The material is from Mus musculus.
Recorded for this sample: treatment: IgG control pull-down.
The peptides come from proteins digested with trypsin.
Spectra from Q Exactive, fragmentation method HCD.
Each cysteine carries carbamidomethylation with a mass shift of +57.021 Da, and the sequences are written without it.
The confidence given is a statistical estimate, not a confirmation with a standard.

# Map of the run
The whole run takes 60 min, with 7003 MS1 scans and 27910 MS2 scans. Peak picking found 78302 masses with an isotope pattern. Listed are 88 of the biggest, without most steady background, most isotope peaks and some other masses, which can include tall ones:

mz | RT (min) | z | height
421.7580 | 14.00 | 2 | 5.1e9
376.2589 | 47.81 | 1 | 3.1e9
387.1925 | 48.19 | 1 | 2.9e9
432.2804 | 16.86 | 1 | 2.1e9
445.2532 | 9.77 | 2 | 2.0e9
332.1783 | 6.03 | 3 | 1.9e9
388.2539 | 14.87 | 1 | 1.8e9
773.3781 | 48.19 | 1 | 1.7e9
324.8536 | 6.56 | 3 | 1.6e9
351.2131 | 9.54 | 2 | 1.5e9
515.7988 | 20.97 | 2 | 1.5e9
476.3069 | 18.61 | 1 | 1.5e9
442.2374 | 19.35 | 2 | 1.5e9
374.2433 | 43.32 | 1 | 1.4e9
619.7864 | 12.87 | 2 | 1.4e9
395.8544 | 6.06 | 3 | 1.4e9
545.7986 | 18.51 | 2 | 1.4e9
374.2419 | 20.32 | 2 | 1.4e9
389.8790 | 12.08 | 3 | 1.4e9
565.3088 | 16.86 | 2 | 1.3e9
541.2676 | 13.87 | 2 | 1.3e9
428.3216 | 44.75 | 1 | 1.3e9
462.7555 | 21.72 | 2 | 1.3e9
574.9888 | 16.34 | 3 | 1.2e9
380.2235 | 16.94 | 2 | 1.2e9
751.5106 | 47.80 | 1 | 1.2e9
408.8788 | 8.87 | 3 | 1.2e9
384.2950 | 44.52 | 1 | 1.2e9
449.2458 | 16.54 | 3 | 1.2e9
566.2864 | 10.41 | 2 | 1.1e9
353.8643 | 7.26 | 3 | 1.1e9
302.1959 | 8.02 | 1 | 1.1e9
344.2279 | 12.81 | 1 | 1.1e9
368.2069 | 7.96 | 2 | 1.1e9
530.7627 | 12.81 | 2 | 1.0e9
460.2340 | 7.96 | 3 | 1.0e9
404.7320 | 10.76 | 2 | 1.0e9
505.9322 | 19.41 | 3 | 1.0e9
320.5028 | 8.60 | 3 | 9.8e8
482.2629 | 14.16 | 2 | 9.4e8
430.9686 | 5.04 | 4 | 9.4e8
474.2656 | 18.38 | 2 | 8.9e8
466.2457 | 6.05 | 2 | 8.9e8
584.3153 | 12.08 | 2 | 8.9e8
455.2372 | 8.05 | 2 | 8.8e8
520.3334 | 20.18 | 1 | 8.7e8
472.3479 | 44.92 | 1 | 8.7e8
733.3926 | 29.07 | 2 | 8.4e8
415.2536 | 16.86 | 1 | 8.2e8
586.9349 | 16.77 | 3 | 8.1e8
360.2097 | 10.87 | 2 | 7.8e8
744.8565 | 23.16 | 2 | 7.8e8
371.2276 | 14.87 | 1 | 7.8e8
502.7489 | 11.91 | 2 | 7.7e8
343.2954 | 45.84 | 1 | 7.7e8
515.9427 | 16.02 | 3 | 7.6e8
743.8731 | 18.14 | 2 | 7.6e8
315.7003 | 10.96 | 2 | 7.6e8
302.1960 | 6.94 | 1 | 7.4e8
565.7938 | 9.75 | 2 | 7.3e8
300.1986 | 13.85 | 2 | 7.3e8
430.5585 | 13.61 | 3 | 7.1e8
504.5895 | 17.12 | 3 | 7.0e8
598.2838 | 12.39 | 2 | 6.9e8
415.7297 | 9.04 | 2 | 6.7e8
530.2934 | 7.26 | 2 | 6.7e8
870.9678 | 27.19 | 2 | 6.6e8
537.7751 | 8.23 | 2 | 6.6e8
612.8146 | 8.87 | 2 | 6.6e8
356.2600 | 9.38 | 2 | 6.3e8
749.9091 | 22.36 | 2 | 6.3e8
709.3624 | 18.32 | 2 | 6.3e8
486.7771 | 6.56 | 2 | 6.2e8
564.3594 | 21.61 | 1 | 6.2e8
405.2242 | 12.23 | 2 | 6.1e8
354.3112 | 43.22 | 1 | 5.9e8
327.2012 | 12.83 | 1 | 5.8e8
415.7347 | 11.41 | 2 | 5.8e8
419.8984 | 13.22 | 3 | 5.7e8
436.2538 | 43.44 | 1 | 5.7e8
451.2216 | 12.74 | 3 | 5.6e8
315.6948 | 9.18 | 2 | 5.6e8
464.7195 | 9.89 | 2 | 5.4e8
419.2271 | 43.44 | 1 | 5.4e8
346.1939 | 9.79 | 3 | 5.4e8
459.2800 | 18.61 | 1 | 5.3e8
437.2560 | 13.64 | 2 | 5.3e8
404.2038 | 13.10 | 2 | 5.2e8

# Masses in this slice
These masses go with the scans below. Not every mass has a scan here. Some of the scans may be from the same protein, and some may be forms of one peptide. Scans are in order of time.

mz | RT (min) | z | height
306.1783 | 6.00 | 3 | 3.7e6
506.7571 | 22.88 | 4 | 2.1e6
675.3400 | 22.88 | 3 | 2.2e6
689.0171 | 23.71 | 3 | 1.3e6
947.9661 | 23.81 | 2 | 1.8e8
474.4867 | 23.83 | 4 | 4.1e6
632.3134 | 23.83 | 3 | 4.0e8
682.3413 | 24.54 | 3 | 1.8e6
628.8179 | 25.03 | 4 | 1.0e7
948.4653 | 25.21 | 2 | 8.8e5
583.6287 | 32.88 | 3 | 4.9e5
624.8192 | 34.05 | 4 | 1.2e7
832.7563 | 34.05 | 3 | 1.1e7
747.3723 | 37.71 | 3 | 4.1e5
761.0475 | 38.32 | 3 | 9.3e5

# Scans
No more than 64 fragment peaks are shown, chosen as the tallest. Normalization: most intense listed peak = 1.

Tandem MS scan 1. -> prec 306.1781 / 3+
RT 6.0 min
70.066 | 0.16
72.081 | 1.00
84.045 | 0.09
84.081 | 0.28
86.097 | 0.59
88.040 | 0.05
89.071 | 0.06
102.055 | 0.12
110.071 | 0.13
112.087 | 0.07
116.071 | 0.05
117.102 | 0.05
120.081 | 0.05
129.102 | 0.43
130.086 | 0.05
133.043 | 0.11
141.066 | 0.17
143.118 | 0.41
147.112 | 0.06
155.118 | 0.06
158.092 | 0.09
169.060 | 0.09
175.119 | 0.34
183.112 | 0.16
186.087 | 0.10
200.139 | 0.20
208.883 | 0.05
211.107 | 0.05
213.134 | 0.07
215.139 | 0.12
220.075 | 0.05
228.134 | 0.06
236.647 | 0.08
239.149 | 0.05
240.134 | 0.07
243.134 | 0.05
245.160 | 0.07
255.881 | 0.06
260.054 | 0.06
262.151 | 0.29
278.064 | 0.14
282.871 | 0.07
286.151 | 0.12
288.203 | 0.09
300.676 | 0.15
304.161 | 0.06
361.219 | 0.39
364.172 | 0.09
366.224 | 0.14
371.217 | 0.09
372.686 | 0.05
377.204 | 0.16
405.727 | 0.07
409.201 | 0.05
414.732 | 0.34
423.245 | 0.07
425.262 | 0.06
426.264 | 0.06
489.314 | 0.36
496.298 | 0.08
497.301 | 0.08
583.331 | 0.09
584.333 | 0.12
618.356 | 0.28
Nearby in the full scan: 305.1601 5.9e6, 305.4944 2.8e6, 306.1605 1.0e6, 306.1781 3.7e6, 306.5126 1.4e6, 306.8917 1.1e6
Proposed peptide: ANLEKVSR
Certainty: 99%
From: Myosin-6 (Myh6, Q02566)
Explained peaks:
imm(V): 72.081
imm(E-H2O): 84.045
imm(K-NH3): 84.081
imm(L/I): 86.097
imm(E): 102.055
imm(R-NH3): 112.087
a2: 158.092
b2-NH3: 169.060
y1: 175.119
b2: 186.087
internal-NL-CO: 200.139
internal-LE-CO: 215.139
internal-NL: 228.134
y4-NH3(2+): 236.647
internal-LE: 243.134
y4(2+): 245.160
y2: 262.151
y5-H2O(2+): 300.676
y3: 361.219
y6(2+): 366.224
y7-NH3(2+): 414.732
y7(2+): 423.245
y4: 489.314
y5: 618.356

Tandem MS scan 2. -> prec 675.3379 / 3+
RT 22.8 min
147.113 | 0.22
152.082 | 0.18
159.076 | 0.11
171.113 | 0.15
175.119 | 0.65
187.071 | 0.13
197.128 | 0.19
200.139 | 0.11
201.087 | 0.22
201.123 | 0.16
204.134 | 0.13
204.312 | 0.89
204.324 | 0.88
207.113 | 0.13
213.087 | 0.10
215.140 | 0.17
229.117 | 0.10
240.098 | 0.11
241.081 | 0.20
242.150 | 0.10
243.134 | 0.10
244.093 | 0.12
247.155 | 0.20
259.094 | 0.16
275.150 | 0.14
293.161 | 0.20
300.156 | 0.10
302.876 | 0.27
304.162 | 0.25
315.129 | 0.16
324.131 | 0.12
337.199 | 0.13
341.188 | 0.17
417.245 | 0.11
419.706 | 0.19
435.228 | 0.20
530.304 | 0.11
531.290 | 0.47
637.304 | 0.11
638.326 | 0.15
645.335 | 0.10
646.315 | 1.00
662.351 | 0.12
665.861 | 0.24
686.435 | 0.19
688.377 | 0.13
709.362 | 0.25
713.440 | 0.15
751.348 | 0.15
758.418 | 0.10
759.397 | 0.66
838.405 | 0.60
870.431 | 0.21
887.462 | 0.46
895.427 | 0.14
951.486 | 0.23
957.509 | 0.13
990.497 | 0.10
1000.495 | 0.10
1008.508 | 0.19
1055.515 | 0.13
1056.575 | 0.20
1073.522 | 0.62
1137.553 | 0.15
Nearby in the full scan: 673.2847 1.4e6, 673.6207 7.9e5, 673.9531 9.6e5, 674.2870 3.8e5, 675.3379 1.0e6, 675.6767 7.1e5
Proposed peptide: KHADSVAELGEQIDNLQ(deam)R
Certainty: 98%
From: Myosin-6 (Myh6, Q02566) (or a close relative)
Explained peaks:
internal-AD-CO: 159.076
internal-VA: 171.113
y1: 175.119
internal-AD: 187.071
internal-AE: 201.087
internal-ID-CO: 201.123
internal-EL-CO: 215.140
internal-ID: 229.117
internal-QI: 242.150
internal-EL: 243.134
internal-VAE: 300.156
y2: 304.162
internal-GEQ: 315.129
internal-HAD: 324.131
b3: 337.199
y3: 417.245
b8(2+): 419.706
y7-H2O(2+): 435.228
y4: 531.290
b6: 638.326
y5: 646.315
b7: 709.362
y6: 759.397
b8: 838.405
y7-NH3: 870.431
y7: 887.462
b9: 951.486
b10-H2O: 990.497
b10: 1008.508
y9-H2O: 1055.515
y9: 1073.522
b11: 1137.553

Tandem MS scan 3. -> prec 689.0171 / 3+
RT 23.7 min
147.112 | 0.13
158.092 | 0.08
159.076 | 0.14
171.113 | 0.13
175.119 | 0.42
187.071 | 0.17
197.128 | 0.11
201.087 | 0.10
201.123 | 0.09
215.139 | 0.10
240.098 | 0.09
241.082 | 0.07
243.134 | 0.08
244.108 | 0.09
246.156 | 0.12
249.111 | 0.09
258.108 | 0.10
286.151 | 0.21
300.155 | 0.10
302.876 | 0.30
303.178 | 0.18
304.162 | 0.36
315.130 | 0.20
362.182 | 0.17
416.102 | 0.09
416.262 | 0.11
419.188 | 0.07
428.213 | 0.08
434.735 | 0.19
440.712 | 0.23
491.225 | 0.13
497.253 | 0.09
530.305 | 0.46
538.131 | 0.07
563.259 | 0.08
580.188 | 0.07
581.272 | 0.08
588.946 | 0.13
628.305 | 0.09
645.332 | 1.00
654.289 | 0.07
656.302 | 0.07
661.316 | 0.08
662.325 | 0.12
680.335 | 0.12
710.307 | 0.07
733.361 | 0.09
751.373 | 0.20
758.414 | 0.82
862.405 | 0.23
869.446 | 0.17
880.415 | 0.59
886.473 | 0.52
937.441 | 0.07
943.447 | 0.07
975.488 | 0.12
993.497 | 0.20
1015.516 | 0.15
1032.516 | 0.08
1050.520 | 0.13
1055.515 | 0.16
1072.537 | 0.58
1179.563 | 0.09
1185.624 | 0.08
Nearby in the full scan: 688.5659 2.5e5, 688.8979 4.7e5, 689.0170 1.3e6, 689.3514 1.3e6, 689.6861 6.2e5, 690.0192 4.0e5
Proposed peptide: (ac)-KHADSVAELGEQIDNLQR
Certainty: 90%
Other possibilities: K(ac)HADSVAELGEQIDNLQR, probability 5%
From: Myosin-6 (Myh6, Q02566) (or a close relative)
Explained peaks (top candidate):
y1-NH3: 158.092
internal-AD-CO: 159.076
b1: 171.113
y1: 175.119
internal-AD: 187.071
internal-AE: 201.087
internal-EL-CO: 215.139
internal-EQ-H2O: 240.098
internal-EL: 243.134
internal-EQ: 258.108
y2-NH3: 286.151
internal-VAE: 300.155
y2: 303.178
internal-GEQ: 315.130
b3-NH3: 362.182
y3: 416.262
internal-LGEQ: 428.213
y7-H2O(2+): 434.735
b8(2+): 440.712
b9(2+): 497.253
y4: 530.305
b5-H2O: 563.259
b5: 581.272
y5-NH3: 628.305
y5: 645.332
b6-H2O: 662.325
b6: 680.335
b7-H2O: 733.361
b7: 751.373
y6: 758.414
b8-H2O: 862.405
y7-NH3: 869.446
b8: 880.415
y7: 886.473
b17-NH3(2+): 937.441
b9-H2O: 975.488
b9: 993.497
y8: 1015.516
b10-H2O: 1032.516
b10: 1050.520
y9-NH3: 1055.515
y9: 1072.537
b11: 1179.563
y10: 1185.624

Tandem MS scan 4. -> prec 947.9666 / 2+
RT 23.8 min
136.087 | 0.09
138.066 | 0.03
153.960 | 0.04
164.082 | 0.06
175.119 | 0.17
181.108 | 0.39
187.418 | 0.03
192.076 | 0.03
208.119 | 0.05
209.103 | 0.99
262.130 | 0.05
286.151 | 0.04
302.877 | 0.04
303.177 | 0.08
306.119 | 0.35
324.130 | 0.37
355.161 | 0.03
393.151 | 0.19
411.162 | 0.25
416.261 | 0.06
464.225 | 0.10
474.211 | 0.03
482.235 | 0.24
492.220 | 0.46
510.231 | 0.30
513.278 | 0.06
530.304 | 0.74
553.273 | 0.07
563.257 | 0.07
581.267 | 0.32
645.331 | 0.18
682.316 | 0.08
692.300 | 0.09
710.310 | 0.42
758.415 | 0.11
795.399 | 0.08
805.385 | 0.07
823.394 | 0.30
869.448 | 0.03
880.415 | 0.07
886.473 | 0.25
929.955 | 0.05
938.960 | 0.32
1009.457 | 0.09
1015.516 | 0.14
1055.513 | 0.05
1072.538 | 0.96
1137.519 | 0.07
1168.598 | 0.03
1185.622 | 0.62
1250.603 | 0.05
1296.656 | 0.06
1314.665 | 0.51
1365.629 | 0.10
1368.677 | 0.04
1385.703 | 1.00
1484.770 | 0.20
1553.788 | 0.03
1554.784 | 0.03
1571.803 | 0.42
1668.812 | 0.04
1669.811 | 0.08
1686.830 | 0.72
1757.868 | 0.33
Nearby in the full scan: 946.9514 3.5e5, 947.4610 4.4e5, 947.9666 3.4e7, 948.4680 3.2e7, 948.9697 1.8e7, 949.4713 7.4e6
Against scan 3, the neutral mass is about 170.11 Da lighter. Recurring here: scan 3's y3, y4, y5, y6, y7, y8, y9 and y10. Moved by the same mass: that scan's b5 to 411.162 (b4 here), b6 to 510.231 (b5 here), b7 to 581.267 (b6 here), b8 to 710.310 (b7 here), b9 to 823.394 (b8 here).
Proposed peptide: HADSVAELGEQIDNLQR
Certainty: 99%
From: Myosin-6 (Myh6, Q02566) (or a close relative)
Explained peaks:
y1: 175.119
a2: 181.108
b2: 209.103
y2-NH3: 286.151
y2: 303.177
b3-H2O: 306.119
b3: 324.130
b4-H2O: 393.151
b4: 411.162
y3: 416.261
a5: 482.235
b5-H2O: 492.220
b5: 510.231
y4-NH3: 513.278
y4: 530.304
a6: 553.273
b6-H2O: 563.257
b6: 581.267
y5: 645.331
a7: 682.316
b7-H2O: 692.300
b7: 710.310
y6: 758.415
a8: 795.399
b8-H2O: 805.385
b8: 823.394
y7-NH3: 869.448
b9: 880.415
y7: 886.473
parent-H2O(2+): 938.960
b10: 1009.457
y8: 1015.516
y9-NH3: 1055.513
y9: 1072.538
b11: 1137.519
y10-NH3: 1168.598
y10: 1185.622
b12: 1250.603
y11-H2O: 1296.656
y11: 1314.665
b13: 1365.629
y12-NH3: 1368.677
y12: 1385.703
y13: 1484.770
y14-H2O: 1553.788
y14-NH3: 1554.784
y14: 1571.803
y15-H2O: 1668.812
y15-NH3: 1669.811
y15: 1686.830
y16: 1757.868

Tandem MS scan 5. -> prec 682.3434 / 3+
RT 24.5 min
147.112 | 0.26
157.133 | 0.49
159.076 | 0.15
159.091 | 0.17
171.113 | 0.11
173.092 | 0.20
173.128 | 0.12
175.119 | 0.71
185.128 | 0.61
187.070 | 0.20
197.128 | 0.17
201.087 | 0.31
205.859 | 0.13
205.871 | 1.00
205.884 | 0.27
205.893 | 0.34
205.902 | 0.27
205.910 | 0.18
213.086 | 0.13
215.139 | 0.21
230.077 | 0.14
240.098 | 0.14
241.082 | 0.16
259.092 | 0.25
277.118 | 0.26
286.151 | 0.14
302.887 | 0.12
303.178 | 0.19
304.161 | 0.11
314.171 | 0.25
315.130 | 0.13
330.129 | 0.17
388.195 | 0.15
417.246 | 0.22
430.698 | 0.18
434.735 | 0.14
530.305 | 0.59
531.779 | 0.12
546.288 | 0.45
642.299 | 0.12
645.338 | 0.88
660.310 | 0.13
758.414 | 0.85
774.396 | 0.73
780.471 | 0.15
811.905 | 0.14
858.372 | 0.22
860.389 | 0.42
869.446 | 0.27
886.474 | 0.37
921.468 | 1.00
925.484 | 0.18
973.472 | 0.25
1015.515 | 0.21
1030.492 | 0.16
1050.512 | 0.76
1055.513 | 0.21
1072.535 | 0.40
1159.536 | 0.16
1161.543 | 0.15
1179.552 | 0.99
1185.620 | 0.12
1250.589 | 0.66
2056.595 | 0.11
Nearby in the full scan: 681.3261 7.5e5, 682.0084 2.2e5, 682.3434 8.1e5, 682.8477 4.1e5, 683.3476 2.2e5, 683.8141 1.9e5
Compared with scan 3, the neutral mass is about 20.02 Da lighter. The peaks in common include that scan's y2, y4, y5, y6, y7, y8, y9 and y10. Shifted by that mass, divided by the ion's charge: that scan's b6 to 660.310, b8 to 860.389, b8(2+) to 430.698, b9 to 973.472, b10 to 1030.492.
Proposed peptide: KHADSVAELGEQIDNLQR and a sodium ion in place of a proton (+21.982 Da), position not fixed by the fragments
Certainty: 90%
From: Myosin-6 (Myh6, Q02566) (or a close relative)
Explained peaks:
y1: 175.119
y2-NH3: 286.151
y2: 303.178
internal-AEL: 314.171
internal-GEQ: 315.130
b8(2+): 430.698
y7-H2O(2+): 434.735
y4: 530.305
b6-H2O: 642.299
y5: 645.338
b6: 660.310
y6: 758.414
b8: 860.389
y7-NH3: 869.446
y7: 886.474
b9: 973.472
y8: 1015.515
b10: 1030.492
y9-NH3: 1055.513
y9: 1072.535
b11: 1159.536
y10: 1185.620

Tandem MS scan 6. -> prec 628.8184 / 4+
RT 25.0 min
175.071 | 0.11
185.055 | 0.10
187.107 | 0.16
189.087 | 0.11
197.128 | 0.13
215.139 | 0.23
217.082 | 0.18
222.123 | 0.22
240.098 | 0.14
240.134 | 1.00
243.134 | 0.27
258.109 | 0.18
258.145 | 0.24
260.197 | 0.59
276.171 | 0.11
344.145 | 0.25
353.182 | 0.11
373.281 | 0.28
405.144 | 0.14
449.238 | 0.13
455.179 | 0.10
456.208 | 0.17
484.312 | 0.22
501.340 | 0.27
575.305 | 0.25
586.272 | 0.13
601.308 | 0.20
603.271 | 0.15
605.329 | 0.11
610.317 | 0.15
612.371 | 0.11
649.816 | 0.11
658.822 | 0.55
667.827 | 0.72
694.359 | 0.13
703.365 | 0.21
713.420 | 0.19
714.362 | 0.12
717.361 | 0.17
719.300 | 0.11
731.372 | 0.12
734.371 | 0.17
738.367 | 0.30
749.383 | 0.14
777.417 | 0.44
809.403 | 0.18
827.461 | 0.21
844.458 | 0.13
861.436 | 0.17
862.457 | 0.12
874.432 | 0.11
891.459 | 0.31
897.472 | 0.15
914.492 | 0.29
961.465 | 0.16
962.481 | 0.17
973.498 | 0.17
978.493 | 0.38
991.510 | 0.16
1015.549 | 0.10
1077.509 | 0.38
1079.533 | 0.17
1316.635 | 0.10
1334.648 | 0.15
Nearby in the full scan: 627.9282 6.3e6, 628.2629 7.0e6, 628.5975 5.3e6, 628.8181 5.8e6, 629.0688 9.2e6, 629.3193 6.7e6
Proposed peptide: EKSEFKLELDDVTSNM(ox)EQIIK
Certainty: 99%
From: Myosin-6 (Myh6, Q02566) (or a close relative)
Explained peaks:
internal-TS: 189.087
internal-LE-CO: 215.139
internal-SE: 217.082
internal-EQ-H2O: 240.098
b2-H2O: 240.134
internal-LE: 243.134
internal-EQ: 258.109
b2: 258.145
y2: 260.197
internal-FK: 276.171
internal-LDD: 344.145
y3: 373.281
internal-M(ox)EQ: 405.144
b4-H2O: 456.208
y4-NH3: 484.312
y4: 501.340
b10-H2O(2+): 601.308
b5-H2O: 603.271
b10(2+): 610.317
y5-H2O: 612.371
b11-H2O(2+): 658.822
b11(2+): 667.827
y6-CH4SO: 713.420
b12(2+): 717.361
b6-H2O: 731.372
b6: 749.383
y6: 777.417
y7-CH4SO: 827.461
b7-H2O: 844.458
y7-NH3: 874.432
y7: 891.459
y8-CH4SO: 914.492
y8-NH3: 961.465
b8-H2O: 973.498
y8: 978.493
b8: 991.510
y9: 1079.533
b11-H2O: 1316.635
b11: 1334.648

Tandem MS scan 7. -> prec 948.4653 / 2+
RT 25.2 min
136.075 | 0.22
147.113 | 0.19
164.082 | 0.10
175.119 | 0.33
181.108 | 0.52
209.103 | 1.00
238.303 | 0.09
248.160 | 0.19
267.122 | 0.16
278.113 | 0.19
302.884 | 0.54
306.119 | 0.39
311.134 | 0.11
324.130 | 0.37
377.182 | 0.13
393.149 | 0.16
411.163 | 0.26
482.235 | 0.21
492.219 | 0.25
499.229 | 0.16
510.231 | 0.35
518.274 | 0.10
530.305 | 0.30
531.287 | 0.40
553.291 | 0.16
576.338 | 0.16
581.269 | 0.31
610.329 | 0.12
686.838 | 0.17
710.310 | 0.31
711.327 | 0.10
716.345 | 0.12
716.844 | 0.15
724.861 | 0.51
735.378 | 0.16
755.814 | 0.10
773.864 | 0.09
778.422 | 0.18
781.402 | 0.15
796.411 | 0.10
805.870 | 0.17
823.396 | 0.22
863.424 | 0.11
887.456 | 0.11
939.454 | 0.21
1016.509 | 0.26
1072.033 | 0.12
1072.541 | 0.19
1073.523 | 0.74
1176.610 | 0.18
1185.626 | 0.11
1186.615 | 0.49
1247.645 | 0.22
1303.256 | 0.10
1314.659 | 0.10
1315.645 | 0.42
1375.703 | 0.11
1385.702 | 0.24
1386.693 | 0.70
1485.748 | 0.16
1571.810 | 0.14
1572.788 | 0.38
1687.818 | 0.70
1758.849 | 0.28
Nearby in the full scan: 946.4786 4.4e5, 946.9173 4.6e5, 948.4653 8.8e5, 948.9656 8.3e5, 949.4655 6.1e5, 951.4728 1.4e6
Compared with scan 4, this peptide measures about 1.00 Da heavier. The peaks in common include that scan's b2, b3, b4, b5, b6, b7, b8 and y1. Shifted by that mass: scan 4's y7 to 887.456, y8 to 1016.509, y9 to 1073.523, y10 to 1186.615, y11 to 1315.645.
Proposed peptide: HADSVAELGEQIDNLQ(deam)R
Certainty: 50%
Other possibilities: HADSVAELGEQ(deam)IDNLQR, probability 25%; HADSVAELGEQIDN(deam)LQR, probability 10%
From: Myosin-6 (Myh6, Q02566) (or a close relative)
Explained peaks (top candidate):
y1: 175.119
a2: 181.108
b2: 209.103
b3-H2O: 306.119
b3: 324.130
b4-H2O: 393.149
b4: 411.163
a5: 482.235
b5-H2O: 492.219
b5: 510.231
y4: 531.287
b6: 581.269
b7: 710.310
b8: 823.396
y7: 887.456
parent-H2O(2+): 939.454
y8: 1016.509
y9: 1073.523
y10: 1186.615
y11: 1315.645
y12: 1386.693
y13: 1485.748
y14: 1572.788
y15: 1687.818
y16: 1758.849

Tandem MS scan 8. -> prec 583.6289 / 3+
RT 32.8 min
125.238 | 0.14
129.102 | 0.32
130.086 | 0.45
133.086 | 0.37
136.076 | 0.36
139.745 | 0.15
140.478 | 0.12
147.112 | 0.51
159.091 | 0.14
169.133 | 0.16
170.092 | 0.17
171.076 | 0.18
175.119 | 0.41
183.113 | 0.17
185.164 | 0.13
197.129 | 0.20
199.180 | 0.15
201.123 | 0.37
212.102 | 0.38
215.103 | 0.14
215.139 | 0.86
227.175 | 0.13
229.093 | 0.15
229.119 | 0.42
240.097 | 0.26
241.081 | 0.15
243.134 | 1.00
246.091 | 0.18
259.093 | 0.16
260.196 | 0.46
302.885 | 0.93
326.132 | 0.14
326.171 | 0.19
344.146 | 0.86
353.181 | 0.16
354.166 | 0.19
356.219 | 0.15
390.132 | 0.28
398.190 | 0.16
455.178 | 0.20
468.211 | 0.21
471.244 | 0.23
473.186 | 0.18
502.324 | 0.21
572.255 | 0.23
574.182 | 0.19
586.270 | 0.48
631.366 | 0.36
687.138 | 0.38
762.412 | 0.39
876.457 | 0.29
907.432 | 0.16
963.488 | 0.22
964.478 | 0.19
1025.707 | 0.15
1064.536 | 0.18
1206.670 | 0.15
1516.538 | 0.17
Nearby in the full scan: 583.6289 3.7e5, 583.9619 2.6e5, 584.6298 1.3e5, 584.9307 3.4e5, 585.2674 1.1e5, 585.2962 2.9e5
Proposed peptide: LELDDVTSNMEQ(deam)IIK
Certainty: 98%
From: Myosin-6 (Myh6, Q02566) (or a close relative)
Explained peaks:
y1-H2O: 129.102
y1-NH3: 130.086
y1: 147.112
a2: 215.139
b2: 243.134
y2: 260.196
internal-LDD: 344.146
b3: 356.219
internal-MEQ(deam): 390.132
b4: 471.244
internal-ELDD: 473.186
y4: 502.324
b5: 586.270
y5: 631.366
y6: 762.412
y7: 876.457
y8: 963.488
y9: 1064.536

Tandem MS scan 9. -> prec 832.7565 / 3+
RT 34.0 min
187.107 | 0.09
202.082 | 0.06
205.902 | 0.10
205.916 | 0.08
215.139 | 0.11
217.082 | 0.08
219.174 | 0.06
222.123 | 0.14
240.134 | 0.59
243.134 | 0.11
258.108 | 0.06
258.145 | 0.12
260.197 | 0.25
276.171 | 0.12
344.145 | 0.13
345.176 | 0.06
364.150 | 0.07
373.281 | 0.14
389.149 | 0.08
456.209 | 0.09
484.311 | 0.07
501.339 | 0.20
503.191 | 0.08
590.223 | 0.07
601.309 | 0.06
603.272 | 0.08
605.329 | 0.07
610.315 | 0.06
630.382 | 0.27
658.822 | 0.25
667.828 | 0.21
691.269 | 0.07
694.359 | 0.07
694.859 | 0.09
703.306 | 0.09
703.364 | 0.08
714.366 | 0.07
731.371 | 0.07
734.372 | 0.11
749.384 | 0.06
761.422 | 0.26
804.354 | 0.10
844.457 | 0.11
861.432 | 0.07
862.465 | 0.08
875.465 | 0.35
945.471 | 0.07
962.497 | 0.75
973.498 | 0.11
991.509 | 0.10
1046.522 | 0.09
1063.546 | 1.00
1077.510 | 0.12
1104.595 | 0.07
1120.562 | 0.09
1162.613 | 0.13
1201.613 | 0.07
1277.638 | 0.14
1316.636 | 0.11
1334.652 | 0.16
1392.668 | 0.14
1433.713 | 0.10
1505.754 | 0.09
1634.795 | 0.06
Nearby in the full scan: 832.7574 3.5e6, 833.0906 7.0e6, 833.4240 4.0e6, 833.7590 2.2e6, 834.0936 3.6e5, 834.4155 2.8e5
Compared with scan 6, this peptide measures about 16.00 Da lighter. Shared peaks include that scan's b6, b8, b10(2+), b11, b11(2+), y2, y3 and y4. Moved by the same mass: scan 6's y6 to 761.422, y7 to 875.465, y8 to 962.497, y9 to 1063.546.
Proposed peptide: EKSEFKLELDDVTSNMEQIIK
Certainty: 99%
From: Myosin-6 (Myh6, Q02566) (or a close relative)
Explained peaks:
internal-SN: 202.082
internal-LE-CO: 215.139
internal-SE: 217.082
b2-H2O: 240.134
internal-LE: 243.134
internal-EQ: 258.108
b2: 258.145
y2: 260.197
internal-FK: 276.171
internal-LDD: 344.145
b3: 345.176
internal-SEF: 364.150
y3: 373.281
internal-MEQ: 389.149
b4-H2O: 456.209
y4-NH3: 484.311
y4: 501.339
internal-NMEQ: 503.191
b10-H2O(2+): 601.309
b5-H2O: 603.272
b10(2+): 610.315
y5: 630.382
b11-H2O(2+): 658.822
b11(2+): 667.828
b6-H2O: 731.371
b6: 749.384
y6: 761.422
b7-H2O: 844.457
b7: 862.465
y7: 875.465
y8-NH3: 945.471
y8: 962.497
b8-H2O: 973.498
b8: 991.509
y9-NH3: 1046.522
y9: 1063.546
b9: 1104.595
y10: 1162.613
b10-H2O: 1201.613
y11: 1277.638
b11-H2O: 1316.636
b11: 1334.652
y12: 1392.668
b12: 1433.713
y13: 1505.754
y14: 1634.795

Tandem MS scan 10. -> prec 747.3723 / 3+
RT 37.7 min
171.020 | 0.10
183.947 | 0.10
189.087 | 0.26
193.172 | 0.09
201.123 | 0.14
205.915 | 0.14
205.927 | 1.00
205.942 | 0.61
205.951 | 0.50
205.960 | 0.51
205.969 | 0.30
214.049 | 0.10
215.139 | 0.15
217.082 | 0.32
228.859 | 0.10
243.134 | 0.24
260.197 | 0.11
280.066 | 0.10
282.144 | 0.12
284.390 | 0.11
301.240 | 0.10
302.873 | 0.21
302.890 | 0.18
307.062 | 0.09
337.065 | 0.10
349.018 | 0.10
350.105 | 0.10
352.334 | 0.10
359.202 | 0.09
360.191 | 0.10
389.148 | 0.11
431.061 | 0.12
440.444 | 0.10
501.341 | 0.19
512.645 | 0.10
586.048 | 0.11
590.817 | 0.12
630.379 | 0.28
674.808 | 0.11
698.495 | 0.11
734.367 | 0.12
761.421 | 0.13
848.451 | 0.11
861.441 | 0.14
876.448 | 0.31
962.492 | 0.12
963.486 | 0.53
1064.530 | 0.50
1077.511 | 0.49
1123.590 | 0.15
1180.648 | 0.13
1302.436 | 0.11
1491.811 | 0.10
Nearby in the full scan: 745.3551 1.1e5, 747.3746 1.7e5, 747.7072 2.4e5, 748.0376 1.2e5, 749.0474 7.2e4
Relative to scan 8, the neutral mass is about 491.23 Da heavier. Shared peaks include scan 8's y2, y7, y8 and y9. Moved by the same mass: that scan's b2 to 734.367 (b6 here), b4 to 962.492 (b8 here), b5 to 1077.511 (b9 here).
Proposed peptide: SEFKLELDDVTSN(deam)MEQIIK
Certainty: 99%
From: Myosin-6 (Myh6, Q02566) (or a close relative)
Explained peaks:
a2: 189.087
b2: 217.082
y2: 260.197
internal-MEQ: 389.148
y4: 501.341
y5: 630.379
b6: 734.367
y6: 761.421
y7: 876.448
b8: 962.492
y8: 963.486
y9: 1064.530
b9: 1077.511

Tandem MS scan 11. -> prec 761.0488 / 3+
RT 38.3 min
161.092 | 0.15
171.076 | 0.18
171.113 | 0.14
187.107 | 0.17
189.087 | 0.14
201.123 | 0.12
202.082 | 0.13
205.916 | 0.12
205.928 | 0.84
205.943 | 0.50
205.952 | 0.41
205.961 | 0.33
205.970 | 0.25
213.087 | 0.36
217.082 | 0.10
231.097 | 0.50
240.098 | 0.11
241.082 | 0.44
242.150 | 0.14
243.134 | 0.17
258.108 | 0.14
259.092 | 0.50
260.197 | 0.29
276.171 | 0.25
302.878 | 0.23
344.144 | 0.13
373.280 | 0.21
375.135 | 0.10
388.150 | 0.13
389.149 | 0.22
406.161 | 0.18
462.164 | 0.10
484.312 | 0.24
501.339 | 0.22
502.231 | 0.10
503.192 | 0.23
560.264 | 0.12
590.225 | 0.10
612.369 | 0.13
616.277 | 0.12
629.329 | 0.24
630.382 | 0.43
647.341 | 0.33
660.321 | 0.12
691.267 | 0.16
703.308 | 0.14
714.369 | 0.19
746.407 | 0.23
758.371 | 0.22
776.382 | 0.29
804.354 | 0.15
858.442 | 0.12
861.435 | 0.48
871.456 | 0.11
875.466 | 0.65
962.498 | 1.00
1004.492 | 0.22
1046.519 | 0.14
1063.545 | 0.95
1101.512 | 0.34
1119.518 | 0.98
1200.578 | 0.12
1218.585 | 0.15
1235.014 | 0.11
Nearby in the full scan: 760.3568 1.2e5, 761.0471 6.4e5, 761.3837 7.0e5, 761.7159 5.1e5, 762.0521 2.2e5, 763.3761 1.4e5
Against scan 10, the neutral mass is about 41.03 Da heavier. Recurring here: scan 10's y2, y4 and y5.
Proposed peptide: (ac)-SEFKLELDDVTSNMEQIIK
Certainty: 99%
From: Myosin-6 (Myh6, Q02566) (or a close relative)
Explained peaks:
internal-TS-CO: 161.092
internal-TS-H2O: 171.076
internal-TS: 189.087
internal-VT: 201.123
internal-SN: 202.082
a2: 231.097
internal-EQ-H2O: 240.098
b2-H2O: 241.082
internal-QI: 242.150
internal-LE: 243.134
internal-EQ: 258.108
b2: 259.092
y2: 260.197
internal-FK: 276.171
internal-LDD: 344.144
y3: 373.280
internal-NME: 375.135
b3-H2O: 388.150
internal-MEQ: 389.149
b3: 406.161
internal-SNME: 462.164
y4-NH3: 484.312
y4: 501.339
internal-MEQI: 502.231
internal-NMEQ: 503.192
b9(2+): 560.264
y5-H2O: 612.369
b5-H2O: 629.329
y5: 630.382
b5: 647.341
b11(2+): 660.321
b6-H2O: 758.371
b6: 776.382
y7-NH3: 858.442
b7-H2O: 871.456
y7: 875.466
y8: 962.498
b8: 1004.492
y9-NH3: 1046.519
y9: 1063.545
b9-H2O: 1101.512
b9: 1119.518
b10-H2O: 1200.578
b10: 1218.585

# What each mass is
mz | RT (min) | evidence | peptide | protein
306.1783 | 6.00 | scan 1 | ANLEKVSR | Myh6
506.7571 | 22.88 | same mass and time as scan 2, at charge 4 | KHADSVAELGEQIDNLQ(deam)R | Myh6 (or a close relative)
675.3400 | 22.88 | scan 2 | KHADSVAELGEQIDNLQ(deam)R | Myh6 (or a close relative)
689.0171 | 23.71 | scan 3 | (ac)-KHADSVAELGEQIDNLQR (site uncertain) | Myh6 (or a close relative)
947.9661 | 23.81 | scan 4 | HADSVAELGEQIDNLQR | Myh6 (or a close relative)
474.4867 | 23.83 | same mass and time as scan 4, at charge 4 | HADSVAELGEQIDNLQR | Myh6 (or a close relative)
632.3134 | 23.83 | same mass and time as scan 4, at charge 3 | HADSVAELGEQIDNLQR | Myh6 (or a close relative)
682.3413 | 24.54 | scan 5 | KHADSVAELGEQIDNLQR plus a sodium ion in place of a proton (+21.982 Da), site not determined | Myh6 (or a close relative)
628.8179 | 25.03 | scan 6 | EKSEFKLELDDVTSNM(ox)EQIIK | Myh6 (or a close relative)
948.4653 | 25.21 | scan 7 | HADSVAELGEQIDNLQ(deam)R (site uncertain) | Myh6 (or a close relative)
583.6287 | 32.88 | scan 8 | LELDDVTSNMEQ(deam)IIK | Myh6 (or a close relative)
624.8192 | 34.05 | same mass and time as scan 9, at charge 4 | EKSEFKLELDDVTSNMEQIIK | Myh6 (or a close relative)
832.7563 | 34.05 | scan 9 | EKSEFKLELDDVTSNMEQIIK | Myh6 (or a close relative)
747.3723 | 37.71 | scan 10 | SEFKLELDDVTSN(deam)MEQIIK | Myh6 (or a close relative)
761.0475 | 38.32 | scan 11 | (ac)-SEFKLELDDVTSNMEQIIK | Myh6 (or a close relative)

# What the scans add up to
- Scans 1, 2, 3, 4, 5, 6, 7, 8, 9, 10 and 11: 6 peptides of Myosin-6 (Myh6, Q02566). These scans cover residues 1197-1214, 1222-1242 and 1245-1252 of its 1938 residues. 5 of the peptides could also come from a close relative.